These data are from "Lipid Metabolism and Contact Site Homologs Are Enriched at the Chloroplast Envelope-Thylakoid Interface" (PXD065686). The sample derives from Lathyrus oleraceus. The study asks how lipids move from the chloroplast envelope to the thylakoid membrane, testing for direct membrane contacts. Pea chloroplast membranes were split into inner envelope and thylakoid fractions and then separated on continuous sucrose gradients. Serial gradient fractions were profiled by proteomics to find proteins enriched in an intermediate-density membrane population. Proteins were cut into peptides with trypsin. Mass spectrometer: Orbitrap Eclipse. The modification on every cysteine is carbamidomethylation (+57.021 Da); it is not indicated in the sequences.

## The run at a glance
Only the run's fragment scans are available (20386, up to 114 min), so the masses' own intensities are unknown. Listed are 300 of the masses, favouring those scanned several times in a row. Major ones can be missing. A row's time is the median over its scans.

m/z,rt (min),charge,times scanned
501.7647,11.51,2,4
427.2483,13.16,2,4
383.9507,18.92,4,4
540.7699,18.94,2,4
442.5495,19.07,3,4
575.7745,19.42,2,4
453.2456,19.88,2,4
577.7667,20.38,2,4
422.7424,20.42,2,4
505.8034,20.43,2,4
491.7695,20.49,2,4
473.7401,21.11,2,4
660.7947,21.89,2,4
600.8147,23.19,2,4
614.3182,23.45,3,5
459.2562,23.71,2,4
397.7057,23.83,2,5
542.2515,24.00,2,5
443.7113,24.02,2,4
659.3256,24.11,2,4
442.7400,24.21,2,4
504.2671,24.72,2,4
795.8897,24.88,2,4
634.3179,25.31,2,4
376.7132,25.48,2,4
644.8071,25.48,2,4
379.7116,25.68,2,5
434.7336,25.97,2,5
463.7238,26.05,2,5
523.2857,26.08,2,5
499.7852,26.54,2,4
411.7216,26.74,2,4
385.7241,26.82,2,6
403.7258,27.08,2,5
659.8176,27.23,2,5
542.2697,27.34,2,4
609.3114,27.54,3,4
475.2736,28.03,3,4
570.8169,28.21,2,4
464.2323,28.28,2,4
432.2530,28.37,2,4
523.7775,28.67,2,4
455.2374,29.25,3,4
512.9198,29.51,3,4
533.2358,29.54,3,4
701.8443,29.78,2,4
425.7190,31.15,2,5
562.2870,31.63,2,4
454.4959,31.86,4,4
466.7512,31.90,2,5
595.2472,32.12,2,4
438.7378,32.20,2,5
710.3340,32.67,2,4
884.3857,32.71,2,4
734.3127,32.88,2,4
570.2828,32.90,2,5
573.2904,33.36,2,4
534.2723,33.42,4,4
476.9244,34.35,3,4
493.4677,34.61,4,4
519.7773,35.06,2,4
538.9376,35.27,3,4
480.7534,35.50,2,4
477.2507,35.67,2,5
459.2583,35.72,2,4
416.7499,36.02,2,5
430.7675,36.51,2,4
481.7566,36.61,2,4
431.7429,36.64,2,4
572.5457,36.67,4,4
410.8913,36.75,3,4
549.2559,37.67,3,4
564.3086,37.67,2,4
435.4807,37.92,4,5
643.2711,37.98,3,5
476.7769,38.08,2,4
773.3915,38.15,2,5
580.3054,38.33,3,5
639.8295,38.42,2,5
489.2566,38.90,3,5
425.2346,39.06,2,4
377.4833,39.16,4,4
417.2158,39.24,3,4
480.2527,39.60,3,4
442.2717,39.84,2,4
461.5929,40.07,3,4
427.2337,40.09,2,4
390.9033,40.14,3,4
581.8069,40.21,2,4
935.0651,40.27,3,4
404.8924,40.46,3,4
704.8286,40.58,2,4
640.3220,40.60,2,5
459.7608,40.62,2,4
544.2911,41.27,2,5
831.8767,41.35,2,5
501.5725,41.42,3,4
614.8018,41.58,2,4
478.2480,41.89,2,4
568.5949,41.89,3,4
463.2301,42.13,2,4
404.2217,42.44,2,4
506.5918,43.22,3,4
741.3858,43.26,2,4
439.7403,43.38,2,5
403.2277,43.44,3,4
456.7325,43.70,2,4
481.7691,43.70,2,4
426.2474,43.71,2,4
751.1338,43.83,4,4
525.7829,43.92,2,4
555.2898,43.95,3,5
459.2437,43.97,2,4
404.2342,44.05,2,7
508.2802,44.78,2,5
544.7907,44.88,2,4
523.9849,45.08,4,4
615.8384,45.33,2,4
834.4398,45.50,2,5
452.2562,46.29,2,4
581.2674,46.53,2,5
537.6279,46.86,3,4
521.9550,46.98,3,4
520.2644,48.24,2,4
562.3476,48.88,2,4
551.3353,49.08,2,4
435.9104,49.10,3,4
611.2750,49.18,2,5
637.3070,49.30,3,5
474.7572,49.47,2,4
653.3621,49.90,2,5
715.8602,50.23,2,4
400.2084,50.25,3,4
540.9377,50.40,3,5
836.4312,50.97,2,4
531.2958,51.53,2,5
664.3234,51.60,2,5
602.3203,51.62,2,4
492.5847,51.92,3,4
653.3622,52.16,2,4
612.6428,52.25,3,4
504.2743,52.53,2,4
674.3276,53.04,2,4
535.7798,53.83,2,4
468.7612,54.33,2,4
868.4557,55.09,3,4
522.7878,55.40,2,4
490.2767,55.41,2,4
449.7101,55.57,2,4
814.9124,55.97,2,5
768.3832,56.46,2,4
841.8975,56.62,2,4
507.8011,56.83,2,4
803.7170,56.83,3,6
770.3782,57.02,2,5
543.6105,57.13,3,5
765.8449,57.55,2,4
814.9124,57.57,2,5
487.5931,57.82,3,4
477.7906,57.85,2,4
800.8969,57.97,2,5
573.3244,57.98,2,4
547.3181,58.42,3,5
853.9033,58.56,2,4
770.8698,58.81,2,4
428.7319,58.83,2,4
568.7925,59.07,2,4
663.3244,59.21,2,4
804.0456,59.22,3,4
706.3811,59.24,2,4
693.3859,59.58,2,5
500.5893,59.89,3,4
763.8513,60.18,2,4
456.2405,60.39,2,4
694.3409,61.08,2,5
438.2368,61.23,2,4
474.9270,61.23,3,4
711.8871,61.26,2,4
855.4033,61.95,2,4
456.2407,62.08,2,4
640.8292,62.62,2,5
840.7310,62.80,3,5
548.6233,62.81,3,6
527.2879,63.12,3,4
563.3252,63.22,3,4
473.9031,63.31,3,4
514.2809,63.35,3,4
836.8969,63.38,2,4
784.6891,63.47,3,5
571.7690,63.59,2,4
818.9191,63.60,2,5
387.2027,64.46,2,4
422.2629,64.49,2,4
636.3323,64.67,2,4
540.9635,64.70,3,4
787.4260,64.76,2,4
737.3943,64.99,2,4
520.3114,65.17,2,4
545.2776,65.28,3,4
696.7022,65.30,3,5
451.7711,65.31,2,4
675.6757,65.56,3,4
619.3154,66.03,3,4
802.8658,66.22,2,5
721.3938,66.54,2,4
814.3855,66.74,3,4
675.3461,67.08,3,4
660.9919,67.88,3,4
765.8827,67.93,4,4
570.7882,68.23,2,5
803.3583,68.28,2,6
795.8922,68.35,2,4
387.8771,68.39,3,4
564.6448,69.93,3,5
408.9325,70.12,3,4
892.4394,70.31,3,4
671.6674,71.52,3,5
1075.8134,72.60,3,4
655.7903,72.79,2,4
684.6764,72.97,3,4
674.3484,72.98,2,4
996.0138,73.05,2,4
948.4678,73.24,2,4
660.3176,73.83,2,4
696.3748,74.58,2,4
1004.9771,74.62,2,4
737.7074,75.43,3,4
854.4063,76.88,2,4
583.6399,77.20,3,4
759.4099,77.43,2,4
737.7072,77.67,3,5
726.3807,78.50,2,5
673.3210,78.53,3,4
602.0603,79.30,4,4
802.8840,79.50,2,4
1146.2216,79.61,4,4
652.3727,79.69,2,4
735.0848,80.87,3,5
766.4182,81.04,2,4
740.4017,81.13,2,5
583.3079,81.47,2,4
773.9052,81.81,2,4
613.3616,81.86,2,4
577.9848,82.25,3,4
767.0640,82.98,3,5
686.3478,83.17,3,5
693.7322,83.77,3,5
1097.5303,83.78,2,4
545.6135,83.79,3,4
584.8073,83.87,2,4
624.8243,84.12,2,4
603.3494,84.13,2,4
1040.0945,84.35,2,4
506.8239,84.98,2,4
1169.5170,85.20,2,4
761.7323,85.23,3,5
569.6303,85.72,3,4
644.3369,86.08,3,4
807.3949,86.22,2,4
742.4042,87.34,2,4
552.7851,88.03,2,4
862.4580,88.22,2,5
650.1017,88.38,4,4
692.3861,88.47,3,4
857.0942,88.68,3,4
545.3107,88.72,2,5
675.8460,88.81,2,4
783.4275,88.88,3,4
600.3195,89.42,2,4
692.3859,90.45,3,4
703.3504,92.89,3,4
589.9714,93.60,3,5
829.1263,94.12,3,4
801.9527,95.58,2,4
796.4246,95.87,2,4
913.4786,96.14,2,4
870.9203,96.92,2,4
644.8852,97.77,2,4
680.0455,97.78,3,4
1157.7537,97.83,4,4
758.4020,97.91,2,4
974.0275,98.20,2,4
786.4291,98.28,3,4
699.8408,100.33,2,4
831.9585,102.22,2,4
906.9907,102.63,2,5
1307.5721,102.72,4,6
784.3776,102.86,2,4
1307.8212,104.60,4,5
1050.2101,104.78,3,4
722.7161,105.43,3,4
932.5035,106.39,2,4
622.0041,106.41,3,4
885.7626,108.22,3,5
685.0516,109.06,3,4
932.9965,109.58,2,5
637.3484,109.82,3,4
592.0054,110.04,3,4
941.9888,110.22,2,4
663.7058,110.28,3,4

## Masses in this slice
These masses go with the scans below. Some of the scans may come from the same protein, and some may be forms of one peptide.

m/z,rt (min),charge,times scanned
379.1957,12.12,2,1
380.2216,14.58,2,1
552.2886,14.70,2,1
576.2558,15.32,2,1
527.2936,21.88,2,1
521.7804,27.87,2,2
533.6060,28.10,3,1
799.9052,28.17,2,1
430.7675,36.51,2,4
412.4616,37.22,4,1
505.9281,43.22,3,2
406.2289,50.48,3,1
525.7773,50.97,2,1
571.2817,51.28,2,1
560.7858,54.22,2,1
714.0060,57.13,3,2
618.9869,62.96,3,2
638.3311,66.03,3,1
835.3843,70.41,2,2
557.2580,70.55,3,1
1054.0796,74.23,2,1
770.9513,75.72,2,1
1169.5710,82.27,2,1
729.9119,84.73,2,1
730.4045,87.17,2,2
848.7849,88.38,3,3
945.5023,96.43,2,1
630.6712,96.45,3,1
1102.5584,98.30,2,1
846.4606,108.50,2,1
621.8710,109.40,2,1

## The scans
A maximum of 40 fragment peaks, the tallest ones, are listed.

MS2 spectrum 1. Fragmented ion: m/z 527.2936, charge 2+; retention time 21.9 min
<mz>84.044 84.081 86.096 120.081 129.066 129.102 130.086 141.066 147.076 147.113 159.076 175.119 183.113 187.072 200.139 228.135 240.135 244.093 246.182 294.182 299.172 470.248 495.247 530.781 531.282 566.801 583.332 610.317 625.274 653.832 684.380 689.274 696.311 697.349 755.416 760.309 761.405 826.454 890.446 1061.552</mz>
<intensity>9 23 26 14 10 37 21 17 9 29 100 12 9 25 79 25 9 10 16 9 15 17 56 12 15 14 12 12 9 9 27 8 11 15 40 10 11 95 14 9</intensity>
Best candidate: NIAATISAHR
Match probability: 99%
Source protein: Bifunctional monothiol glutaredoxin-S16 (KIW84_076692, A0A9D4VYI3)
Assignments:
| m/z | ion |
|---|---|
| 175.119 | y1 |
| 470.248 | y4 |
| 583.332 | y5 |
| 684.380 | y6 |
| 755.416 | y7 |
| 826.454 | y8 |
| 228.135 | b2 |
| 299.172 | b3 |
| 200.139 | a2 |
| 86.096 | Imm-L/I |

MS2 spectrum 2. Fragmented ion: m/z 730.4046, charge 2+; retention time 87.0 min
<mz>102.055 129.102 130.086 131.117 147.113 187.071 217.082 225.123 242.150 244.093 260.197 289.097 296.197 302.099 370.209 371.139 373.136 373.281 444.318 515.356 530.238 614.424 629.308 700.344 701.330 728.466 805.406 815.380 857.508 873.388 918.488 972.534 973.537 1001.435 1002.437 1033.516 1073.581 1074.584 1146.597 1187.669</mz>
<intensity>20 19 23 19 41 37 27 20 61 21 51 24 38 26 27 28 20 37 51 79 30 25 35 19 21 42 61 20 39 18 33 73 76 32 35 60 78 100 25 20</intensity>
Best candidate: LSLLDIGN(+0.98)NSLTAK
Match probability: 45%
Alternative assignments: LSLLDIGNN(+0.98)SLTAK [40%]
Source protein: Protein NLRC3 (KIW84_023345, A0A9D4YDX6)
Assignments under the best match:
| m/z | ion |
|---|---|
| 147.113 | y1 |
| 805.406 | y8 |
| 918.488 | y9 |
| 1033.516 | y10 |
| 1146.597 | y11 |
| 129.102 | y1-18 |
| 130.086 | y1-17 |
| 296.197 | b3-18 |

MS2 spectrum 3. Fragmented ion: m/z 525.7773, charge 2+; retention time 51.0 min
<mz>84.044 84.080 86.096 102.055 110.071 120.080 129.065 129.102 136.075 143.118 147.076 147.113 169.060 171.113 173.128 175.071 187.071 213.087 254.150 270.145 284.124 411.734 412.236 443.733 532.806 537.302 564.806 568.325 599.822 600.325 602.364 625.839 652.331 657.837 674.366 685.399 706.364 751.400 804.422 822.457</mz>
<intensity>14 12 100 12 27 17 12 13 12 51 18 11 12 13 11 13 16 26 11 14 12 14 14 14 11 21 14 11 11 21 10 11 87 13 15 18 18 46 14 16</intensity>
Best candidate: EGIVN(+0.98)SGFVK
Match probability: 99%
Source protein: 1-acyl-sn-glycerol-3-phosphate acyltransferase (KIW84_010589, A0A9D5BDU8)
Assignments:
| m/z | ion |
|---|---|
| 147.113 | y1 |
| 537.302 | y5 |
| 652.331 | y6 |
| 751.400 | y7 |
| 187.071 | b2 |
| 129.102 | y1-18 |
| 169.060 | b2-18 |
| 102.055 | a1 |
| 84.044 | Imm-E-18 |
| 84.080 | Imm-K-17 |
| 86.096 | Imm-L/I |
| 120.080 | Imm-F |

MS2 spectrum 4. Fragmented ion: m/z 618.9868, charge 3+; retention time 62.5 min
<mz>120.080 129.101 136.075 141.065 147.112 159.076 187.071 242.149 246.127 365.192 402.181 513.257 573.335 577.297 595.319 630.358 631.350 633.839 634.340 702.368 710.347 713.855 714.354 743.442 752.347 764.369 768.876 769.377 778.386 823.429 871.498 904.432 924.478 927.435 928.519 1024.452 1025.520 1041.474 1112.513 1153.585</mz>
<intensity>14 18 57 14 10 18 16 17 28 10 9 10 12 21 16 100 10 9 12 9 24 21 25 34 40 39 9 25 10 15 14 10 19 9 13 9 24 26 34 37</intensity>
Best candidate: NIHLN(+0.98)GNYGGALGANGLAK
Match probability: 70%
Alternative assignments: NIHLNGN(+0.98)YGGALGANGLAK [25%]
Source protein: Protein NLRC3 (KIW84_023345, A0A9D4YDX6)
Assignments under the best match:
| m/z | ion |
|---|---|
| 147.112 | y1 |
| 573.335 | y6 |
| 630.358 | y7 |
| 743.442 | y8 |
| 871.498 | y10 |
| 928.519 | y11 |
| 365.192 | b3 |
| 764.369 | b7 |
| 927.435 | b8 |
| 1041.474 | b10 |
| 1112.513 | b11 |
| 129.101 | y1-18 |
| 1024.452 | b10-17 |
| 242.149 | GAL internal |
| 136.075 | Imm-Y |

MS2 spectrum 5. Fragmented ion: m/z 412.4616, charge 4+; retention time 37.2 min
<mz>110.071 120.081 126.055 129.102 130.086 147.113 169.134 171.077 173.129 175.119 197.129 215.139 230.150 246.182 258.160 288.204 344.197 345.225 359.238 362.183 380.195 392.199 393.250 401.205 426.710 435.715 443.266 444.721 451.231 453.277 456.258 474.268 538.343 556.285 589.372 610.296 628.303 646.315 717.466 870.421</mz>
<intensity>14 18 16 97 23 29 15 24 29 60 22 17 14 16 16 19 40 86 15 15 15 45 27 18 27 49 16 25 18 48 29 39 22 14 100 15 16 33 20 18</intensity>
Best candidate: ELHLHGNSIGDEGIR
Match probability: 99%
Source protein: Protein NLRC3 (KIW84_023345, A0A9D4YDX6)
Assignments:
| m/z | ion |
|---|---|
| 175.119 | y1 |
| 288.204 | y2 |
| 345.225 | y3 |
| 474.268 | y4 |
| 646.315 | y6 |
| 380.195 | b3 |
| 401.205 | b7^2+ |
| 444.721 | b8^2+ |
| 456.258 | y4-18 |
| 628.303 | y6-18 |
| 362.183 | b3-18 |
| 392.199 | b7-18^2+ |
| 870.421 | b8-18 |
| 435.715 | b8-18^2+ |
| 215.139 | a2 |
| 110.071 | Imm-H |

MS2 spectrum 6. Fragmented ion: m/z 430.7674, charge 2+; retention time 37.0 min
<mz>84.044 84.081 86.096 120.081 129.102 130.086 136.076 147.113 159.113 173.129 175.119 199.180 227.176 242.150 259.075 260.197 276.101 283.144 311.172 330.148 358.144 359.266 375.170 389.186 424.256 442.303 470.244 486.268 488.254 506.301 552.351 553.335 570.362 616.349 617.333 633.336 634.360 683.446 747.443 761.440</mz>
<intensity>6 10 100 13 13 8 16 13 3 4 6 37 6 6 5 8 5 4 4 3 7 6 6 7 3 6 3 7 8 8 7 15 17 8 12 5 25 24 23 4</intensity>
Best candidate: ILQM(+15.99)VLK
Match probability: 99%
Source protein: Uncharacterized protein (KIW84_025146, A0A9D4YID1)
Assignments:
| m/z | ion |
|---|---|
| 147.113 | y1 |
| 260.197 | y2 |
| 359.266 | y3 |
| 506.301 | y4 |
| 634.360 | y5 |
| 747.443 | y6 |
| 227.176 | b2 |
| 129.102 | y1-18 |
| 130.086 | y1-17 |
| 442.303 | y4-64 |
| 570.362 | y5-64 |
| 617.333 | y5-17 |
| 683.446 | y6-64 |
| 199.180 | a2 |
| 242.150 | LQ internal |
| 276.101 | QM(+15.99) internal |
| 375.170 | QM(+15.99)V internal |
| 389.186 | LQM(+15.99) internal |
| 488.254 | LQM(+15.99)V internal |
| 84.044 | Imm-Q-17 |
| 84.081 | Imm-K-17 |
| 86.096 | Imm-L/I |

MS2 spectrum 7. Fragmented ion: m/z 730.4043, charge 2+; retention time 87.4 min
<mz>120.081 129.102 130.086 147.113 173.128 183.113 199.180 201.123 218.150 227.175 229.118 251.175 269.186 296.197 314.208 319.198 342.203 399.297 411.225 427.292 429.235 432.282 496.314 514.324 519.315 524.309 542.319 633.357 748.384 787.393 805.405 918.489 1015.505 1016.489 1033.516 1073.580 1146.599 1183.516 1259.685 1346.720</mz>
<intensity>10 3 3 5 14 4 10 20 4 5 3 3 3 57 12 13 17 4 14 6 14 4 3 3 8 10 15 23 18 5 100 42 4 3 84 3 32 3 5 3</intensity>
Best candidate: LSLLDIGN(+0.98)NSLTAK
Match probability: 95%
Source protein: Protein NLRC3 (KIW84_023345, A0A9D4YDX6)
Assignments:
| m/z | ion |
|---|---|
| 147.113 | y1 |
| 218.150 | y2 |
| 319.198 | y3 |
| 432.282 | y4 |
| 519.315 | y5 |
| 633.357 | y6 |
| 748.384 | y7 |
| 805.405 | y8 |
| 918.489 | y9 |
| 1033.516 | y10 |
| 1146.599 | y11 |
| 1259.685 | y12 |
| 1346.720 | y13 |
| 201.123 | b2 |
| 314.208 | b3 |
| 427.292 | b4 |
| 542.319 | b5 |
| 129.102 | y1-18 |
| 130.086 | y1-17 |
| 787.393 | y8-18 |
| 1015.505 | y10-18 |
| 1016.489 | y10-17 |
| 183.113 | b2-18 |
| 296.197 | b3-18 |
| 524.309 | b5-18 |
| 173.128 | a2 |
| 399.297 | a4 |
| 514.324 | a5 |
| 199.180 | LL-28 internal |
| 227.175 | LL internal |
| 229.118 | LD internal |
| 342.203 | LLD internal |
| 429.235 | SLLD internal |

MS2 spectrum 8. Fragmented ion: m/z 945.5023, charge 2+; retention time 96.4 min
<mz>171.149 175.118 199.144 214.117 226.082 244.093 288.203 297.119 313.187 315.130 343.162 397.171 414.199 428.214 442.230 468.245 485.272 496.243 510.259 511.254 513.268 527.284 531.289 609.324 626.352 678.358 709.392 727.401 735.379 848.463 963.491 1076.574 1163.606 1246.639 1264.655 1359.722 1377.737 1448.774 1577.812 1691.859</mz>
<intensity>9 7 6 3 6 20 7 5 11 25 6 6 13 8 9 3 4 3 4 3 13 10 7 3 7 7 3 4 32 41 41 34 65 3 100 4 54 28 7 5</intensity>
Best candidate: VVNEALTSLDLGFNEIR
Match probability: 99%
Source protein: Protein NLRC3 (KIW84_023345, A0A9D4YDX6)
Assignments:
| m/z | ion |
|---|---|
| 175.118 | y1 |
| 288.203 | y2 |
| 531.289 | y4 |
| 678.358 | y5 |
| 735.379 | y6 |
| 848.463 | y7 |
| 963.491 | y8 |
| 1076.574 | y9 |
| 1163.606 | y10 |
| 1264.655 | y11 |
| 1377.737 | y12 |
| 1448.774 | y13 |
| 1577.812 | y14 |
| 1691.859 | y15 |
| 199.144 | b2 |
| 313.187 | b3 |
| 442.230 | b4 |
| 513.268 | b5 |
| 626.352 | b6 |
| 727.401 | b7 |
| 1359.722 | b13 |
| 1246.639 | y11-18 |
| 496.243 | b5-17 |
| 609.324 | b6-17 |
| 709.392 | b7-18 |
| 171.149 | a2 |
| 485.272 | a5 |
| 214.117 | VN internal |
| 226.082 | NE-18 internal |
| 244.093 | NE internal |
| 297.119 | NEA-18 internal |
| 315.130 | NEA internal |
| 343.162 | VNE internal |
| 414.199 | VNEA internal |
| 428.214 | NEAL internal |

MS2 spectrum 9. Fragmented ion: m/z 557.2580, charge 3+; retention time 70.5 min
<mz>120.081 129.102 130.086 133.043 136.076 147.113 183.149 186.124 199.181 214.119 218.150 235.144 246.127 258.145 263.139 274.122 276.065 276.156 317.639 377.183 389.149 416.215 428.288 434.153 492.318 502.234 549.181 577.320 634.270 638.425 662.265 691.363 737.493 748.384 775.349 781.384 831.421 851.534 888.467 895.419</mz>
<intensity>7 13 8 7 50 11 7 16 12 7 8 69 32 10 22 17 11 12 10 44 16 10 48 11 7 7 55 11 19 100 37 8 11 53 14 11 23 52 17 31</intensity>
Best candidate: CLCDILM(+15.99)GNSTIEK
Match probability: 99%
Source protein: Protein NLRC3 (KIW84_023345, A0A9D4YDX6)
Assignments:
| m/z | ion |
|---|---|
| 147.113 | y1 |
| 276.156 | y2 |
| 577.320 | y5 |
| 691.363 | y6 |
| 748.384 | y7 |
| 895.419 | y8 |
| 274.122 | b2 |
| 434.153 | b3 |
| 549.181 | b4 |
| 662.265 | b5 |
| 775.349 | b6 |
| 129.102 | y1-18 |
| 130.086 | y1-17 |
| 258.145 | y2-18 |
| 831.421 | y8-64 |
| 133.043 | a1 |
| 246.127 | a2 |
| 634.270 | a5 |
| 389.149 | LCD internal |
| 416.215 | NSTI internal |
| 502.234 | LCDI internal |

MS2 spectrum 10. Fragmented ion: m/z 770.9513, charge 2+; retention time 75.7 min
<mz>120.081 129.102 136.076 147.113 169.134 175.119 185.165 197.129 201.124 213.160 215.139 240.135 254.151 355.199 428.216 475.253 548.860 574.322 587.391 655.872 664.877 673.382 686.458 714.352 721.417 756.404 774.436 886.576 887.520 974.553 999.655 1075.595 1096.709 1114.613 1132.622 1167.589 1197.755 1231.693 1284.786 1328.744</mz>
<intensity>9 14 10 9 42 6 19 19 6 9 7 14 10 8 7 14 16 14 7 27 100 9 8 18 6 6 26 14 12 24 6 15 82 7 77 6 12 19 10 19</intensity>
Best candidate: VLPVGTSLTVVGEAAK
Match probability: 99%
Source protein: RING-type E3 ubiquitin transferase (KIW84_064611, A0A9D4WAR0)
Assignments:
| m/z | ion |
|---|---|
| 147.113 | y1 |
| 475.253 | y5 |
| 574.322 | y6 |
| 673.382 | y7 |
| 774.436 | y8 |
| 887.520 | y9 |
| 974.553 | y10 |
| 1075.595 | y11 |
| 1132.622 | y12 |
| 1231.693 | y13 |
| 1328.744 | y14 |
| 664.877 | y14^2+ |
| 721.417 | y15^2+ |
| 213.160 | b2 |
| 129.102 | y1-18 |
| 201.124 | y2-17 |
| 1114.613 | y12-18 |
| 655.872 | y14-18^2+ |
| 185.165 | a2 |
| 169.134 | PV-28 internal |
| 197.129 | PV internal |
| 215.139 | LT internal |
| 254.151 | PVG internal |
| 355.199 | PVGT internal |

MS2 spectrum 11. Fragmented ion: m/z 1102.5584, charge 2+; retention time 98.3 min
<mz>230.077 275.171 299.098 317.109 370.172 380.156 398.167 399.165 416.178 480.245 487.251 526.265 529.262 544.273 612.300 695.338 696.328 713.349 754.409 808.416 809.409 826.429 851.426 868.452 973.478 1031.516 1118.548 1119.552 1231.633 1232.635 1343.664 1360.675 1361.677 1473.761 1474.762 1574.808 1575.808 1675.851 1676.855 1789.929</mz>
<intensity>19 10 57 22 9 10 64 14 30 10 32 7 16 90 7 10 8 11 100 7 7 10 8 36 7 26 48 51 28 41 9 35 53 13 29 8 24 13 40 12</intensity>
Best candidate: DNSVITTLELSYNPIGPDGAK
Match probability: 99%
Source protein: Protein NLRC3 (KIW84_023345, A0A9D4YDX6)
Assignments:
| m/z | ion |
|---|---|
| 275.171 | y3 |
| 487.251 | y5 |
| 544.273 | y6 |
| 754.409 | y8 |
| 868.452 | y9 |
| 1031.516 | y10 |
| 1118.548 | y11 |
| 1231.633 | y12 |
| 1360.675 | y13 |
| 1473.761 | y14 |
| 1574.808 | y15 |
| 1675.851 | y16 |
| 230.077 | b2 |
| 317.109 | b3 |
| 416.178 | b4 |
| 529.262 | b5 |
| 973.478 | b9 |
| 526.265 | y6-18 |
| 851.426 | y9-17 |
| 299.098 | b3-18 |
| 398.167 | b4-18 |
| 612.300 | b6-18 |
| 713.349 | b7-18 |
| 826.429 | b8-18 |
| 480.245 | PIGPD internal |
| 1119.552 | y11 13C |
| 1232.635 | y12 13C |
| 1361.677 | y13 13C |

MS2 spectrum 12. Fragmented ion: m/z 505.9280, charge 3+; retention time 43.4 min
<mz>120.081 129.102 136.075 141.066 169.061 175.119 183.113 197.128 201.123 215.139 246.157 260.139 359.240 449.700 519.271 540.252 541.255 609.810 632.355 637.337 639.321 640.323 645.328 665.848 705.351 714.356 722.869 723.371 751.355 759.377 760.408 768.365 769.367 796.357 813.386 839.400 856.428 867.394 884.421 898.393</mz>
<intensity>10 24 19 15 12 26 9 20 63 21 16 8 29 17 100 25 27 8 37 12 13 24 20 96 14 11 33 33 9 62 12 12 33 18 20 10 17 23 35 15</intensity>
Best candidate: ANGLRDEGALCLAR
Match probability: 99%
Source protein: Protein NLRC3 (KIW84_023345, A0A9D4YDX6)
Assignments:
| m/z | ion |
|---|---|
| 175.119 | y1 |
| 246.157 | y2 |
| 359.240 | y3 |
| 519.271 | y4 |
| 260.139 | y4^2+ |
| 632.355 | y5 |
| 760.408 | y7 |
| 637.337 | y11^2+ |
| 665.848 | y12^2+ |
| 722.869 | y13^2+ |
| 813.386 | b8 |
| 884.421 | b9 |
| 714.356 | y13-17^2+ |
| 169.061 | b2-17 |
| 796.357 | b8-17 |
| 867.394 | b9-17 |
| 856.428 | a9 |
| 723.371 | y13^2+ 13C |

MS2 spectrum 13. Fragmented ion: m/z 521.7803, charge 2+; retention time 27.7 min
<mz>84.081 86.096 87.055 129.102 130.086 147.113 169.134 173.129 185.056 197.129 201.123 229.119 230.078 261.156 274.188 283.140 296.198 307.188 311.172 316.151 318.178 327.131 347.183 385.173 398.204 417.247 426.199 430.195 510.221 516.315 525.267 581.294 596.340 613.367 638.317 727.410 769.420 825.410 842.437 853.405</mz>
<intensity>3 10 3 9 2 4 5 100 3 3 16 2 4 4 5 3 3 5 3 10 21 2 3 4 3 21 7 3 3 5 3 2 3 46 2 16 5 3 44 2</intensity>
Best candidate: SLDNPVVGNK
Match probability: 99%
Source protein: Urease accessory protein UreH-like transmembrane domain-containing protein (KIW84_074132, A0A9D5A014)
Assignments:
| m/z | ion |
|---|---|
| 147.113 | y1 |
| 261.156 | y2 |
| 318.178 | y3 |
| 417.247 | y4 |
| 516.315 | y5 |
| 613.367 | y6 |
| 307.188 | y6^2+ |
| 727.410 | y7 |
| 842.437 | y8 |
| 201.123 | b2 |
| 316.151 | b3 |
| 430.195 | b4 |
| 129.102 | y1-18 |
| 130.086 | y1-17 |
| 596.340 | y6-17 |
| 825.410 | y8-17 |
| 510.221 | b5-17 |
| 173.129 | a2 |
| 169.134 | PV-28 internal |
| 197.129 | PV internal |
| 229.119 | LD internal |
| 230.078 | DN internal |
| 296.198 | PVV internal |
| 311.172 | NPV internal |
| 327.131 | DNP internal |
| 426.199 | DNPV internal |
| 84.081 | Imm-K-17 |
| 86.096 | Imm-L/I |
| 87.055 | Imm-N |

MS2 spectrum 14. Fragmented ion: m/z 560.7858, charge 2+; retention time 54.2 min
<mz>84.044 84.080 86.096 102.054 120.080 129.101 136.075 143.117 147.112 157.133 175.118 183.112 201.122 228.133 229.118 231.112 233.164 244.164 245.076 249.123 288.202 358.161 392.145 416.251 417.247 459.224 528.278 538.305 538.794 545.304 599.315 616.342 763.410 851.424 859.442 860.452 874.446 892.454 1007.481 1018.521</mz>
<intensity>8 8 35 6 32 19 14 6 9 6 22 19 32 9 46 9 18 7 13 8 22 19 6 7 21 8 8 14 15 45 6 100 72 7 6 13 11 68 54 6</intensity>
Best candidate: LN(+0.98)EFAQELR
Match probability: 99%
Source protein: Protein NLRC3 (KIW84_023345, A0A9D4YDX6)
Assignments:
| m/z | ion |
|---|---|
| 175.118 | y1 |
| 288.202 | y2 |
| 417.247 | y3 |
| 545.304 | y4 |
| 616.342 | y5 |
| 763.410 | y6 |
| 892.454 | y7 |
| 1007.481 | y8 |
| 229.118 | b2 |
| 358.161 | b3 |
| 528.278 | y4-17 |
| 599.315 | y5-17 |
| 874.446 | y7-18 |
| 201.122 | a2 |
| 245.076 | N(+0.98)E internal |
| 392.145 | N(+0.98)EF internal |
| 84.044 | Imm-E-18 |
| 86.096 | Imm-L/I |
| 102.054 | Imm-E |
| 120.080 | Imm-F |

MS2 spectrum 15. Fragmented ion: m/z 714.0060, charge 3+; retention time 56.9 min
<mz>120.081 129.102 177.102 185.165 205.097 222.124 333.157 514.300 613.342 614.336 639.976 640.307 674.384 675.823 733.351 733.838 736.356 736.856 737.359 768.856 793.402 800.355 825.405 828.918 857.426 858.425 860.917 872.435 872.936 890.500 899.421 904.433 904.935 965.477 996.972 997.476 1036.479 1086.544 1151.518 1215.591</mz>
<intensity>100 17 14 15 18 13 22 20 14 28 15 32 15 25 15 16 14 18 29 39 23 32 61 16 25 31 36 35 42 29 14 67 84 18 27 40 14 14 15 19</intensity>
Best candidate: FGQSALADAKDHVFEM(+15.99)TEK
Match probability: 99%
Source protein: Protein NLRC3 (KIW84_023345, A0A9D4YDX6)
Assignments:
| m/z | ion |
|---|---|
| 800.355 | y6 |
| 899.421 | y7 |
| 1036.479 | y8 |
| 640.307 | y10^2+ |
| 675.823 | y11^2+ |
| 768.856 | y13^2+ |
| 825.405 | y14^2+ |
| 860.917 | y15^2+ |
| 904.433 | y16^2+ |
| 996.972 | y18^2+ |
| 205.097 | b2 |
| 333.157 | b3 |
| 129.102 | y1-18 |
| 736.356 | y6-64 |
| 736.856 | y13-64^2+ |
| 793.402 | y14-64^2+ |
| 828.918 | y15-64^2+ |
| 872.435 | y16-64^2+ |
| 177.102 | a2 |
| 120.081 | Imm-F |
| 737.359 | y13-64^2+ 13C |
| 872.936 | y16-64^2+ 13C |
| 904.935 | y16^2+ 13C |
| 997.476 | y18^2+ 13C |

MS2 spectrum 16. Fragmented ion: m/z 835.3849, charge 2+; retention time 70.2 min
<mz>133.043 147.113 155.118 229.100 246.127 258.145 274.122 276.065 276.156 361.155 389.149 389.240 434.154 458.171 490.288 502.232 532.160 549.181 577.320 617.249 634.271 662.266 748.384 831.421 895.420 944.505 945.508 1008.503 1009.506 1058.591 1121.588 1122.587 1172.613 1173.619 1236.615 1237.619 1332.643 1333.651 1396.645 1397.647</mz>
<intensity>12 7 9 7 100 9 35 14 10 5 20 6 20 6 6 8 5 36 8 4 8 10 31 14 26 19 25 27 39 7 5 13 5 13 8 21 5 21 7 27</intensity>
Same neutral mass as scan 9, in a different charge state and at about the same time. Recurring here: that scan's b3, b4, b5, y1, y2, y5, y7 and y8.
Best candidate: CLCDILM(+15.99)GNSTIEK
Match probability: 99%
Source protein: Protein NLRC3 (KIW84_023345, A0A9D4YDX6)
Assignments:
| m/z | ion |
|---|---|
| 147.113 | y1 |
| 276.156 | y2 |
| 389.240 | y3 |
| 490.288 | y4 |
| 577.320 | y5 |
| 748.384 | y7 |
| 895.420 | y8 |
| 1008.503 | y9 |
| 1121.588 | y10 |
| 1236.615 | y11 |
| 1396.645 | y12 |
| 274.122 | b2 |
| 434.154 | b3 |
| 549.181 | b4 |
| 662.266 | b5 |
| 258.145 | y2-18 |
| 831.421 | y8-64 |
| 944.505 | y9-64 |
| 1172.613 | y11-64 |
| 1332.643 | y12-64 |
| 133.043 | a1 |
| 246.127 | a2 |
| 634.271 | a5 |
| 276.065 | CD internal |
| 389.149 | LCD internal |
| 502.232 | LCDI internal |

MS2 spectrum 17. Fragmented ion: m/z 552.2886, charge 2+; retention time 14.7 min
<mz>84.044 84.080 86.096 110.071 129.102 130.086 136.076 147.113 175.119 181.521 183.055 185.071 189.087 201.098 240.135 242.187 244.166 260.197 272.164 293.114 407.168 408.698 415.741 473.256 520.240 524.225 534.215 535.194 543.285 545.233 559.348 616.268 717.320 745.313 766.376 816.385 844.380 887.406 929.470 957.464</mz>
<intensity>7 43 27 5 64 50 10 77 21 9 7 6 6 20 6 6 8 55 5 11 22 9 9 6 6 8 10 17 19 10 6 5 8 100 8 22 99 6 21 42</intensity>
Best candidate: ASDRDAEVLK
Match probability: 99%
Source protein: RING-type E3 ubiquitin transferase (KIW84_064611, A0A9D4WAR0)
Assignments:
| m/z | ion |
|---|---|
| 147.113 | y1 |
| 260.197 | y2 |
| 559.348 | y5 |
| 415.741 | y7^2+ |
| 473.256 | y8^2+ |
| 545.233 | b5 |
| 616.268 | b6 |
| 745.313 | b7 |
| 844.380 | b8 |
| 957.464 | b9 |
| 129.102 | y1-18 |
| 130.086 | y1-17 |
| 242.187 | y2-18 |
| 717.320 | a7 |
| 816.385 | a8 |
| 929.470 | a9 |
| 543.285 | p-18^2+ |
| 84.044 | Imm-E-18 |
| 84.080 | Imm-K-17 |
| 86.096 | Imm-L/I |

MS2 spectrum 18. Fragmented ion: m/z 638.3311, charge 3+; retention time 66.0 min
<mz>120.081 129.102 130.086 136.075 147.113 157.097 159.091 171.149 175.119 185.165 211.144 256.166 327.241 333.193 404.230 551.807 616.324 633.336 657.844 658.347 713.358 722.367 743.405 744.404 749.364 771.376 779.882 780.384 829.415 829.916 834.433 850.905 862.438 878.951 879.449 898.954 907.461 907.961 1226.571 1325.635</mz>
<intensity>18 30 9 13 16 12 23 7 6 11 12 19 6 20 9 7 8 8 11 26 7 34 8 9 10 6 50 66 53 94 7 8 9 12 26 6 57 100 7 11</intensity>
Best candidate: VGVVDEPDREALTQAWK
Match probability: 99%
Source protein: Bifunctional monothiol glutaredoxin-S16 (KIW84_076692, A0A9D4VYI3)
Assignments:
| m/z | ion |
|---|---|
| 147.113 | y1 |
| 333.193 | y2 |
| 404.230 | y3 |
| 633.336 | y5 |
| 551.807 | y9^2+ |
| 657.844 | y11^2+ |
| 722.367 | y12^2+ |
| 779.882 | y13^2+ |
| 829.415 | y14^2+ |
| 878.951 | y15^2+ |
| 907.461 | y16^2+ |
| 157.097 | b2 |
| 256.166 | b3 |
| 130.086 | y1-17 |
| 713.358 | y12-18^2+ |
| 898.954 | y16-17^2+ |
| 129.102 | a2 |
| 159.091 | Imm-W |
| 780.384 | y13^2+ 13C |
| 829.916 | y14^2+ 13C |
| 907.961 | y16^2+ 13C |

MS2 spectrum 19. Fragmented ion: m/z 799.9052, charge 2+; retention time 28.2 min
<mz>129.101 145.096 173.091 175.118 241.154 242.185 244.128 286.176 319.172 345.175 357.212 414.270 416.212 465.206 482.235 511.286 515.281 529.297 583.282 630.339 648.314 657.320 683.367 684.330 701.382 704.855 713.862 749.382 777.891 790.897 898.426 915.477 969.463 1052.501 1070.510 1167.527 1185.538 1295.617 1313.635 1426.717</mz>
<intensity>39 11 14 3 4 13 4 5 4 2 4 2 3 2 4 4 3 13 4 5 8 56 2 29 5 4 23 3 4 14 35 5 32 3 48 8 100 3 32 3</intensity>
Best candidate: TAIKDTAVDTTYGSR
Match probability: 99%
Source protein: Uncharacterized protein (KIW84_025146, A0A9D4YID1)
Assignments:
| m/z | ion |
|---|---|
| 175.118 | y1 |
| 319.172 | y3 |
| 482.235 | y4 |
| 583.282 | y5 |
| 684.330 | y6 |
| 898.426 | y8 |
| 969.463 | y9 |
| 1070.510 | y10 |
| 1185.538 | y11 |
| 1313.635 | y12 |
| 657.320 | y12^2+ |
| 1426.717 | y13 |
| 713.862 | y13^2+ |
| 749.382 | y14^2+ |
| 173.091 | b2 |
| 286.176 | b3 |
| 414.270 | b4 |
| 529.297 | b5 |
| 630.339 | b6 |
| 701.382 | b7 |
| 915.477 | b9 |
| 465.206 | y4-17 |
| 1052.501 | y10-18 |
| 1167.527 | y11-18 |
| 1295.617 | y12-18 |
| 648.314 | y12-18^2+ |
| 704.855 | y13-18^2+ |
| 511.286 | b5-18 |
| 683.367 | b7-18 |
| 145.096 | a2 |
| 790.897 | p-18^2+ |
| 242.185 | IK internal |
| 244.128 | KD internal |
| 345.175 | KDT internal |
| 357.212 | IKD internal |
| 416.212 | KDTA internal |

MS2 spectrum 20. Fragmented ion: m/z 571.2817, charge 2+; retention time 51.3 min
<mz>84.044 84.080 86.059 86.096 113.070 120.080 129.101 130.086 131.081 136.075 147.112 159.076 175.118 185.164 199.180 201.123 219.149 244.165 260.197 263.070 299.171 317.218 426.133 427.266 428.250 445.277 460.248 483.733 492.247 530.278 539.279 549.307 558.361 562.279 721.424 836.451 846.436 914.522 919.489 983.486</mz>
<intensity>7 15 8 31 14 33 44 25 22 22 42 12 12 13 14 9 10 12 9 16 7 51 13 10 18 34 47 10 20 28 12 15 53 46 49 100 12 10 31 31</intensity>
Best candidate: GTM(+15.99)DYLQGLK
Match probability: 99%
Source protein: RING-type E3 ubiquitin transferase (KIW84_064611, A0A9D4WAR0)
Assignments:
| m/z | ion |
|---|---|
| 147.112 | y1 |
| 260.197 | y2 |
| 317.218 | y3 |
| 445.277 | y4 |
| 558.361 | y5 |
| 721.424 | y6 |
| 836.451 | y7 |
| 983.486 | y8 |
| 492.247 | y8^2+ |
| 159.076 | b2 |
| 129.101 | y1-18 |
| 130.086 | y1-17 |
| 427.266 | y4-18 |
| 428.250 | y4-17 |
| 919.489 | y8-64 |
| 460.248 | y8-64^2+ |
| 483.733 | y8-17^2+ |
| 131.081 | a2 |
| 539.279 | p-64^2+ |
| 562.279 | p-18^2+ |
| 263.070 | M(+15.99)D internal |
| 299.171 | LQG internal |
| 426.133 | M(+15.99)DY internal |
| 84.044 | Imm-Q-17 |
| 84.080 | Imm-K-17 |
| 86.096 | Imm-L/I |
| 136.075 | Imm-Y |

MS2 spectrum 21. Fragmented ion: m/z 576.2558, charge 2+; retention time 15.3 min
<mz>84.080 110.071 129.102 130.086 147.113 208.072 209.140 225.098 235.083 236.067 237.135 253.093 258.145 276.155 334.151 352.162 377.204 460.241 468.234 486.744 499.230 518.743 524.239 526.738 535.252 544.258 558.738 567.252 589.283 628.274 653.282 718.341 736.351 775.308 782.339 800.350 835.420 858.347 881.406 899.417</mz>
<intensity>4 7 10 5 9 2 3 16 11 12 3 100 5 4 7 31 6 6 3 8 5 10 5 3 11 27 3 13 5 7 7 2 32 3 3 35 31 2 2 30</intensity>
Best candidate: DHVFEM(+15.99)TEK
Match probability: 99%
Source protein: Protein NLRC3 (KIW84_023345, A0A9D4YDX6)
Assignments:
| m/z | ion |
|---|---|
| 147.113 | y1 |
| 276.155 | y2 |
| 377.204 | y3 |
| 524.239 | y4 |
| 653.282 | y5 |
| 800.350 | y6 |
| 899.417 | y7 |
| 518.743 | y8^2+ |
| 253.093 | b2 |
| 352.162 | b3 |
| 499.230 | b4 |
| 628.274 | b5 |
| 775.308 | b6 |
| 129.102 | y1-18 |
| 130.086 | y1-17 |
| 258.145 | y2-18 |
| 460.241 | y4-64 |
| 589.283 | y5-64 |
| 736.351 | y6-64 |
| 782.339 | y6-18 |
| 835.420 | y7-64 |
| 881.406 | y7-18 |
| 486.744 | y8-64^2+ |
| 235.083 | b2-18 |
| 334.151 | b3-18 |
| 858.347 | b7-18 |
| 225.098 | a2 |
| 544.258 | p-64^2+ |
| 567.252 | p-18^2+ |
| 209.140 | HV-28 internal |
| 237.135 | HV internal |
| 84.080 | Imm-K-17 |
| 110.071 | Imm-H |

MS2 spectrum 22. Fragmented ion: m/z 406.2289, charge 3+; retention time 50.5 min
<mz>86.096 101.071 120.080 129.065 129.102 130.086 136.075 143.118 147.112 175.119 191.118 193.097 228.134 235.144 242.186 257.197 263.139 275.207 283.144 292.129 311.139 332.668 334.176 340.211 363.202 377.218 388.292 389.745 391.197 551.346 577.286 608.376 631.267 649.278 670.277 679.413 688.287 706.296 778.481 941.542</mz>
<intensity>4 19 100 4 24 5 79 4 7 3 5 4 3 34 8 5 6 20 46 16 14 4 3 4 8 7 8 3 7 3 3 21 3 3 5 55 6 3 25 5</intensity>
Best candidate: GAFYVAGYIKK
Match probability: 99%
Source protein: Protein NLRC3 (KIW84_023345, A0A9D4YDX6)
Assignments:
| m/z | ion |
|---|---|
| 147.112 | y1 |
| 275.207 | y2 |
| 388.292 | y3 |
| 608.376 | y5 |
| 679.413 | y6 |
| 340.211 | y6^2+ |
| 778.481 | y7 |
| 389.745 | y7^2+ |
| 941.542 | y8 |
| 129.065 | b2 |
| 129.102 | y1-18 |
| 130.086 | y1-17 |
| 257.197 | y2-18 |
| 101.071 | a2 |
| 228.134 | VAG internal |
| 235.144 | YV-28 internal |
| 242.186 | IK internal |
| 263.139 | YV internal |
| 283.144 | FY-28 internal |
| 292.129 | AGY internal |
| 311.139 | FY internal |
| 334.176 | YVA internal |
| 391.197 | YVAG internal |
| 86.096 | Imm-L/I |
| 120.080 | Imm-F |
| 136.075 | Imm-Y |

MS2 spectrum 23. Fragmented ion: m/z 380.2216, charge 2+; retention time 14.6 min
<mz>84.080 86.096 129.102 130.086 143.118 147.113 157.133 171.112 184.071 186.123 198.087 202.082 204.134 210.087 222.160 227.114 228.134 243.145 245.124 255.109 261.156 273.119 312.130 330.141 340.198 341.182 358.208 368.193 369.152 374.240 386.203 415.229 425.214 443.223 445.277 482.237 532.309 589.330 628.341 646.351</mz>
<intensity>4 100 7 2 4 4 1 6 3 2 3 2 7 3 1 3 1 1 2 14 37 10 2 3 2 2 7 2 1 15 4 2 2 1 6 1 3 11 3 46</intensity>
Best candidate: IGGSAIGGK
Match probability: 99%
Source protein: Urease accessory protein UreH-like transmembrane domain-containing protein (KIW84_074132, A0A9D5A014)
Assignments:
| m/z | ion |
|---|---|
| 147.113 | y1 |
| 204.134 | y2 |
| 261.156 | y3 |
| 374.240 | y4 |
| 445.277 | y5 |
| 532.309 | y6 |
| 589.330 | y7 |
| 646.351 | y8 |
| 171.112 | b2 |
| 228.134 | b3 |
| 386.203 | b5 |
| 129.102 | y1-18 |
| 130.086 | y1-17 |
| 186.123 | y2-18 |
| 243.145 | y3-18 |
| 628.341 | y8-18 |
| 368.193 | b5-18 |
| 143.118 | a2 |
| 358.208 | a5 |
| 184.071 | GGS-18 internal |
| 202.082 | GGS internal |
| 273.119 | GGSA internal |
| 84.080 | Imm-K-17 |
| 86.096 | Imm-L/I |

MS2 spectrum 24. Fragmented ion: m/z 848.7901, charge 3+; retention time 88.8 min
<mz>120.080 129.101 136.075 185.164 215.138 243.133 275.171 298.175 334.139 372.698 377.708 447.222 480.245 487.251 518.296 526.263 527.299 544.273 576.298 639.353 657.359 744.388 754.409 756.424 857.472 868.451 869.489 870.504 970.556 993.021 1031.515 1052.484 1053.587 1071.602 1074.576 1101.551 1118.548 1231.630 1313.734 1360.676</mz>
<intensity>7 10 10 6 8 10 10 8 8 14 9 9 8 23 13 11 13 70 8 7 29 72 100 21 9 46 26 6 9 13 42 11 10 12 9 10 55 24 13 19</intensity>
Compared with scan 11, the neutral mass is about 340.25 Da heavier. Shared peaks include that scan's y5, y6, y8, y9, y10, y11, y12 and y13. Shifted by that mass: scan 11's b3 to 657.359 (b6 here), b4 to 756.424 (b7 here), b9 to 1313.734 (b12 here).
Best candidate: VLKDNSVITTLELSYNPIGPDGAK
Match probability: 98%
Source protein: Protein NLRC3 (KIW84_023345, A0A9D4YDX6)
Assignments:
| m/z | ion |
|---|---|
| 275.171 | y3 |
| 487.251 | y5 |
| 544.273 | y6 |
| 754.409 | y8 |
| 377.708 | y8^2+ |
| 868.451 | y9 |
| 1031.515 | y10 |
| 1118.548 | y11 |
| 1231.630 | y12 |
| 1360.676 | y13 |
| 657.359 | b6 |
| 756.424 | b7 |
| 970.556 | b9 |
| 1071.602 | b10 |
| 1313.734 | b12 |
| 129.101 | y1-18 |
| 526.263 | y6-18 |
| 1053.587 | b10-18 |
| 527.299 | b10-18^2+ |
| 185.164 | a2 |
| 215.138 | IT internal |
| 243.133 | LE internal |
| 480.245 | PIGPD internal |
| 136.075 | Imm-Y |

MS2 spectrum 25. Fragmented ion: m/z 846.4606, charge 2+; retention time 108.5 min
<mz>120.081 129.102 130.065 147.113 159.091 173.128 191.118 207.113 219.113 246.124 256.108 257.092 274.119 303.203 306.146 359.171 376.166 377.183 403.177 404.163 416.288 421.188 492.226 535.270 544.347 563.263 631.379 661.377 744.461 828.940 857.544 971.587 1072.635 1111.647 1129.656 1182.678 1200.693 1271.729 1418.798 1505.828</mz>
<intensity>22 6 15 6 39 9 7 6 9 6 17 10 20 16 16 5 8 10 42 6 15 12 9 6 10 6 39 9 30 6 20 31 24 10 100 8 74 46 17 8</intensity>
Best candidate: WSFAAGTNLLSQLGVK
Match probability: 99%
Source protein: Protein NLRC3 (KIW84_023345, A0A9D4YDX6)
Assignments:
| m/z | ion |
|---|---|
| 147.113 | y1 |
| 303.203 | y3 |
| 416.288 | y4 |
| 544.347 | y5 |
| 631.379 | y6 |
| 744.461 | y7 |
| 857.544 | y8 |
| 971.587 | y9 |
| 1072.635 | y10 |
| 1129.656 | y11 |
| 1200.693 | y12 |
| 1271.729 | y13 |
| 1418.798 | y14 |
| 1505.828 | y15 |
| 274.119 | b2 |
| 421.188 | b3 |
| 492.226 | b4 |
| 563.263 | b5 |
| 129.102 | y1-18 |
| 1111.647 | y11-18 |
| 1182.678 | y12-18 |
| 256.108 | b2-18 |
| 403.177 | b3-18 |
| 246.124 | a2 |
| 535.270 | a5 |
| 191.118 | FA-28 internal |
| 219.113 | FA internal |
| 306.146 | SFA internal |
| 377.183 | SFAA internal |
| 120.081 | Imm-F |
| 159.091 | Imm-W |

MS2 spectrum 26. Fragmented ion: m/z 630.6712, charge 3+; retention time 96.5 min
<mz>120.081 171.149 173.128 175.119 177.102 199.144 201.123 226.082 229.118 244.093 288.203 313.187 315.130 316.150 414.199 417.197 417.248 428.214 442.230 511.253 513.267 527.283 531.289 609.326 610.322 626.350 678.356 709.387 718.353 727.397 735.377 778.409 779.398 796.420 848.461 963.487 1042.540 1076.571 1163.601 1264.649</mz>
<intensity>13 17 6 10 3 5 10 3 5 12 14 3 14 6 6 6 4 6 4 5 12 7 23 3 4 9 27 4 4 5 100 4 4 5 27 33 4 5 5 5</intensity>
Same neutral mass as scan 8, in a different charge state and at about the same time. The peaks in common include scan 8's y4, y5, y6, y7, y8, y9, y10 and y11.
Best candidate: VVNEALTSLDLGFNEIR
Match probability: 99%
Source protein: Protein NLRC3 (KIW84_023345, A0A9D4YDX6)
Assignments:
| m/z | ion |
|---|---|
| 175.119 | y1 |
| 288.203 | y2 |
| 417.248 | y3 |
| 531.289 | y4 |
| 678.356 | y5 |
| 735.377 | y6 |
| 848.461 | y7 |
| 963.487 | y8 |
| 1076.571 | y9 |
| 1163.601 | y10 |
| 1264.649 | y11 |
| 199.144 | b2 |
| 313.187 | b3 |
| 442.230 | b4 |
| 513.267 | b5 |
| 626.350 | b6 |
| 727.397 | b7 |
| 1042.540 | b10 |
| 718.353 | y6-17 |
| 609.326 | b6-17 |
| 709.387 | b7-18 |
| 796.420 | b8-18 |
| 171.149 | a2 |
| 173.128 | SL-28 internal |
| 201.123 | SL internal |
| 226.082 | NE-18 internal |
| 229.118 | LD internal |
| 244.093 | NE internal |
| 315.130 | NEA internal |
| 316.150 | SLD internal |
| 414.199 | VNEA internal |
| 417.197 | TSLD internal |
| 428.214 | NEAL internal |
| 120.081 | Imm-F |

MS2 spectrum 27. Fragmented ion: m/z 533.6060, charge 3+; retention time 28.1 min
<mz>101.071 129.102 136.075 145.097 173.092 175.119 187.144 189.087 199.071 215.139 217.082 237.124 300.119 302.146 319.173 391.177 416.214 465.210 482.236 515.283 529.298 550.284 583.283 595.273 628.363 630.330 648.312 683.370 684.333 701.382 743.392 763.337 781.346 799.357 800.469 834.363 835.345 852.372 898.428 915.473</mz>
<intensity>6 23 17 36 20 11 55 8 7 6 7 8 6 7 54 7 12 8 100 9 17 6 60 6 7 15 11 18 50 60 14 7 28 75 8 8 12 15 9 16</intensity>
Same neutral mass as scan 19, in a different charge state and at about the same time. Recurring here: that scan's b7, b9, y1, y3, y4, y5, y6 and y8.
Best candidate: TAIKDTAVDTTYGSR
Match probability: 99%
Source protein: Uncharacterized protein (KIW84_025146, A0A9D4YID1)
Assignments:
| m/z | ion |
|---|---|
| 175.119 | y1 |
| 319.173 | y3 |
| 482.236 | y4 |
| 583.283 | y5 |
| 684.333 | y6 |
| 799.357 | y7 |
| 898.428 | y8 |
| 173.092 | b2 |
| 529.298 | b5 |
| 701.382 | b7 |
| 915.473 | b9 |
| 302.146 | y3-17 |
| 465.210 | y4-17 |
| 781.346 | y7-18 |
| 391.177 | y7-18^2+ |
| 648.312 | y12-18^2+ |
| 683.370 | b7-18 |
| 550.284 | b11-18^2+ |
| 145.097 | a2 |
| 189.087 | DT-28 internal |
| 199.071 | DT-18 internal |
| 217.082 | DT internal |
| 416.214 | KDTA internal |
| 136.075 | Imm-Y |

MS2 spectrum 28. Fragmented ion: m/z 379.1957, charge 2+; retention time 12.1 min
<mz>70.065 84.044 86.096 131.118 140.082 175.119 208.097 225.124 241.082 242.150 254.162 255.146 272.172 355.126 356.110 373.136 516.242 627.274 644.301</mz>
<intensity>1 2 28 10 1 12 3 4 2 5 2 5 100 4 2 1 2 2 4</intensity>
Best candidate: none found

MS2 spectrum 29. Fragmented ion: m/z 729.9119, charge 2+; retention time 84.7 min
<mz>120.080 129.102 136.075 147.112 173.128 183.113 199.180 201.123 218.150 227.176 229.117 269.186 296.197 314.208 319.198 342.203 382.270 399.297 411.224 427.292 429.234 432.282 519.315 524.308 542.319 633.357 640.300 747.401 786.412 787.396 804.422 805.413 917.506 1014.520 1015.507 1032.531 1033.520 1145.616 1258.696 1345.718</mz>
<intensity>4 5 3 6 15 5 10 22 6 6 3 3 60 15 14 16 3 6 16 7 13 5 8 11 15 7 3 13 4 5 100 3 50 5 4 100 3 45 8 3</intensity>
Relative to scan 7, the neutral mass is about 0.98 Da lighter. Recurring here: scan 7's b4, b5, y1, y2, y3, y4, y5 and y6. Moved by the same mass: scan 7's y7 to 747.401, y8 to 804.422, y9 to 917.506, y10 to 1032.531, y11 to 1145.616.
Best candidate: LSLLDIGNNSLTAK
Match probability: 99%
Source protein: Protein NLRC3 (KIW84_023345, A0A9D4YDX6)
Assignments:
| m/z | ion |
|---|---|
| 147.112 | y1 |
| 218.150 | y2 |
| 319.198 | y3 |
| 432.282 | y4 |
| 519.315 | y5 |
| 633.357 | y6 |
| 747.401 | y7 |
| 804.422 | y8 |
| 917.506 | y9 |
| 1032.531 | y10 |
| 1145.616 | y11 |
| 1258.696 | y12 |
| 201.123 | b2 |
| 314.208 | b3 |
| 427.292 | b4 |
| 542.319 | b5 |
| 129.102 | y1-18 |
| 786.412 | y8-18 |
| 787.396 | y8-17 |
| 1014.520 | y10-18 |
| 1015.507 | y10-17 |
| 183.113 | b2-18 |
| 296.197 | b3-18 |
| 524.308 | b5-18 |
| 173.128 | a2 |
| 399.297 | a4 |
| 199.180 | LL-28 internal |
| 227.176 | LL internal |
| 229.117 | LD internal |
| 342.203 | LLD internal |
| 429.234 | SLLD internal |

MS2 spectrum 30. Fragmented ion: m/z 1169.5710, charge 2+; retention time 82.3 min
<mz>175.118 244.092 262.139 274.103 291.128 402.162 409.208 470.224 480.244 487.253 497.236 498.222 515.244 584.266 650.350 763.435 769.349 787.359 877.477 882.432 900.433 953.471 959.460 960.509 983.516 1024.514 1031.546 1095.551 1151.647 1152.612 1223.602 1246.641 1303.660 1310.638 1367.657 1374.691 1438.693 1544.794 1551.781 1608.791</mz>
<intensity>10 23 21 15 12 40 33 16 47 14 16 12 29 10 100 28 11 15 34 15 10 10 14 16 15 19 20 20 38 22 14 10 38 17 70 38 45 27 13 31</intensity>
Best candidate: SADQLSQGLAGSQAM(+15.99)NIGLAFDK
Match probability: 99%
Source protein: Uncharacterized protein (KIW84_025146, A0A9D4YID1)
Assignments:
| m/z | ion |
|---|---|
| 262.139 | y2 |
| 409.208 | y3 |
| 480.244 | y4 |
| 650.350 | y6 |
| 763.435 | y7 |
| 877.477 | y8 |
| 1024.514 | y9 |
| 1095.551 | y10 |
| 1223.602 | y11 |
| 1310.638 | y12 |
| 1367.657 | y13 |
| 1438.693 | y14 |
| 1551.781 | y15 |
| 1608.791 | y16 |
| 274.103 | b3 |
| 402.162 | b4 |
| 515.244 | b5 |
| 787.359 | b8 |
| 900.433 | b9 |
| 960.509 | y9-64 |
| 1031.546 | y10-64 |
| 1246.641 | y12-64 |
| 1303.660 | y13-64 |
| 1374.691 | y14-64 |
| 1544.794 | y16-64 |
| 497.236 | b5-18 |
| 498.222 | b5-17 |
| 584.266 | b6-18 |
| 769.349 | b8-18 |
| 882.432 | b9-18 |
| 953.471 | b10-18 |
| 487.253 | a5 |
| 244.092 | DQ internal |

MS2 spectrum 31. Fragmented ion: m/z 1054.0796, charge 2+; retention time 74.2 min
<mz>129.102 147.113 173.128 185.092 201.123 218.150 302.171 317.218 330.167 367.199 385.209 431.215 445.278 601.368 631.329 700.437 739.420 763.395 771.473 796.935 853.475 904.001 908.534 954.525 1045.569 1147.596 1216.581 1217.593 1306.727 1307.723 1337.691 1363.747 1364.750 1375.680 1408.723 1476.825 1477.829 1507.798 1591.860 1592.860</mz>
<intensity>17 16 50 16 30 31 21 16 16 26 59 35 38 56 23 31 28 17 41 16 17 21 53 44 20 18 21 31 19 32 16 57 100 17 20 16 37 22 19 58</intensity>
Best candidate: SITTLDLGGNNIHAVGVGAVAK
Match probability: 99%
Source protein: Protein NLRC3 (KIW84_023345, A0A9D4YDX6)
Assignments:
| m/z | ion |
|---|---|
| 147.113 | y1 |
| 218.150 | y2 |
| 317.218 | y3 |
| 445.278 | y5 |
| 601.368 | y7 |
| 700.437 | y8 |
| 771.473 | y9 |
| 908.534 | y10 |
| 1306.727 | y14 |
| 1363.747 | y15 |
| 1476.825 | y16 |
| 1591.860 | y17 |
| 201.123 | b2 |
| 302.171 | b3 |
| 631.329 | b6 |
| 129.102 | y1-18 |
| 385.209 | b4-18 |
| 173.128 | a2 |
| 1045.569 | p-17^2+ |
| 330.167 | TLD internal |
| 431.215 | TTLD internal |

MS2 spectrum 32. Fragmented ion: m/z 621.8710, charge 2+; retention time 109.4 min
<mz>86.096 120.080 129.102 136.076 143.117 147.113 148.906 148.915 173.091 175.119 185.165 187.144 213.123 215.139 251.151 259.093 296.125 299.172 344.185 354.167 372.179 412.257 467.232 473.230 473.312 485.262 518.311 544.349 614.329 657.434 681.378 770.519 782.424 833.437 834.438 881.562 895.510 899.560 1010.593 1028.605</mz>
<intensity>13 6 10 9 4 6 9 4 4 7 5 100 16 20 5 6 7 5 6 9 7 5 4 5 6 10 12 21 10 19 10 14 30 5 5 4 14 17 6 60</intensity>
Best candidate: TIEELIANLVK
Match probability: 99%
Source protein: RING-type E3 ubiquitin transferase (KIW84_064611, A0A9D4WAR0)
Assignments:
| m/z | ion |
|---|---|
| 147.113 | y1 |
| 473.312 | y4 |
| 544.349 | y5 |
| 657.434 | y6 |
| 770.519 | y7 |
| 899.560 | y8 |
| 1028.605 | y9 |
| 215.139 | b2 |
| 344.185 | b3 |
| 473.230 | b4 |
| 129.102 | y1-18 |
| 881.562 | y8-18 |
| 1010.593 | y9-18 |
| 681.378 | b6-18 |
| 187.144 | a2 |
| 259.093 | EE internal |
| 299.172 | IAN internal |
| 354.167 | IEE-18 internal |
| 372.179 | IEE internal |
| 412.257 | LIAN internal |
| 485.262 | IEEL internal |
| 86.096 | Imm-L/I |

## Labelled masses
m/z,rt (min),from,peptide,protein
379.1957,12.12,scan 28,unknown,-
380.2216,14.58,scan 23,IGGSAIGGK,Urease accessory protein UreH-like transmembrane domain-containing protein (A0A9D5A014)
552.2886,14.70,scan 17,ASDRDAEVLK,RING-type E3 ubiquitin transferase (A0A9D4WAR0)
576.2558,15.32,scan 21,DHVFEM(+15.99)TEK,Protein NLRC3 (A0A9D4YDX6)
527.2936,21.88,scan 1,NIAATISAHR,Bifunctional monothiol glutaredoxin-S16 (A0A9D4VYI3)
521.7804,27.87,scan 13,SLDNPVVGNK,Urease accessory protein UreH-like transmembrane domain-containing protein (A0A9D5A014)
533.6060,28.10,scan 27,TAIKDTAVDTTYGSR,Uncharacterized protein (A0A9D4YID1)
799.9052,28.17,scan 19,TAIKDTAVDTTYGSR,Uncharacterized protein (A0A9D4YID1)
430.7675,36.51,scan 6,ILQM(+15.99)VLK,Uncharacterized protein (A0A9D4YID1)
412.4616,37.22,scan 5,ELHLHGNSIGDEGIR,Protein NLRC3 (A0A9D4YDX6)
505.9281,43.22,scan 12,ANGLRDEGALCLAR,Protein NLRC3 (A0A9D4YDX6)
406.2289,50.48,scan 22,GAFYVAGYIKK,Protein NLRC3 (A0A9D4YDX6)
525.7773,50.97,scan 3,EGIVN(+0.98)SGFVK,1-acyl-sn-glycerol-3-phosphate acyltransferase (A0A9D5BDU8)
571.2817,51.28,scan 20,GTM(+15.99)DYLQGLK,RING-type E3 ubiquitin transferase (A0A9D4WAR0)
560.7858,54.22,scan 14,LN(+0.98)EFAQELR,Protein NLRC3 (A0A9D4YDX6)
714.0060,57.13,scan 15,FGQSALADAKDHVFEM(+15.99)TEK,Protein NLRC3 (A0A9D4YDX6)
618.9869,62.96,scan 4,NIHLN(+0.98)GNYGGALGANGLAK (site uncertain),Protein NLRC3 (A0A9D4YDX6)
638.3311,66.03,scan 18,VGVVDEPDREALTQAWK,Bifunctional monothiol glutaredoxin-S16 (A0A9D4VYI3)
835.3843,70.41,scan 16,CLCDILM(+15.99)GNSTIEK,Protein NLRC3 (A0A9D4YDX6)
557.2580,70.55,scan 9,CLCDILM(+15.99)GNSTIEK,Protein NLRC3 (A0A9D4YDX6)
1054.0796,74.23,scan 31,SITTLDLGGNNIHAVGVGAVAK,Protein NLRC3 (A0A9D4YDX6)
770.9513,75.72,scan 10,VLPVGTSLTVVGEAAK,RING-type E3 ubiquitin transferase (A0A9D4WAR0)
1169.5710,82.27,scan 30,SADQLSQGLAGSQAM(+15.99)NIGLAFDK,Uncharacterized protein (A0A9D4YID1)
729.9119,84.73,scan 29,LSLLDIGNNSLTAK,Protein NLRC3 (A0A9D4YDX6)
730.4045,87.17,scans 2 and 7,LSLLDIGN(+0.98)NSLTAK,Protein NLRC3 (A0A9D4YDX6)
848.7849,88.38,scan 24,VLKDNSVITTLELSYNPIGPDGAK,Protein NLRC3 (A0A9D4YDX6)
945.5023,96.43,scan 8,VVNEALTSLDLGFNEIR,Protein NLRC3 (A0A9D4YDX6)
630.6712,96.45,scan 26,VVNEALTSLDLGFNEIR,Protein NLRC3 (A0A9D4YDX6)
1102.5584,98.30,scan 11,DNSVITTLELSYNPIGPDGAK,Protein NLRC3 (A0A9D4YDX6)
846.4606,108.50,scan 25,WSFAAGTNLLSQLGVK,Protein NLRC3 (A0A9D4YDX6)
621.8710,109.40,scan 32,TIEELIANLVK,RING-type E3 ubiquitin transferase (A0A9D4WAR0)

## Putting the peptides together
- Scans 1 and 18: 2 peptides of Bifunctional monothiol glutaredoxin-S16 (KIW84_076692, A0A9D4VYI3). These scans cover residues 110-119 and 131-147 of its 297 residues.
- Scans 2, 4, 5, 7, 8, 9, 11, 12, 14, 15, 16, 21, 22, 24, 25, 26, 29 and 31: 14 peptides of Protein NLRC3 (KIW84_023345, A0A9D4YDX6). These scans cover residues 142-157, 166-174, 249-262, 318-336, 346-360, 373-397, 428-473, 520-533, 537-553 and 585-603 of its 609 residues.
- Scans 6, 19, 27 and 30: 3 peptides of Uncharacterized protein (KIW84_025146, A0A9D4YID1). These scans cover residues 163-200 and 234-240 of its 297 residues.
- Scans 10, 17, 20 and 32: 4 peptides of RING-type E3 ubiquitin transferase (KIW84_064611, A0A9D4WAR0). These scans cover residues 69-78, 198-207, 217-232 and 254-264 of its 386 residues.
- Scans 13 and 23: 2 peptides of Urease accessory protein UreH-like transmembrane domain-containing protein (KIW84_074132, A0A9D5A014). These scans cover residues 134-142 and 264-273 of its 375 residues.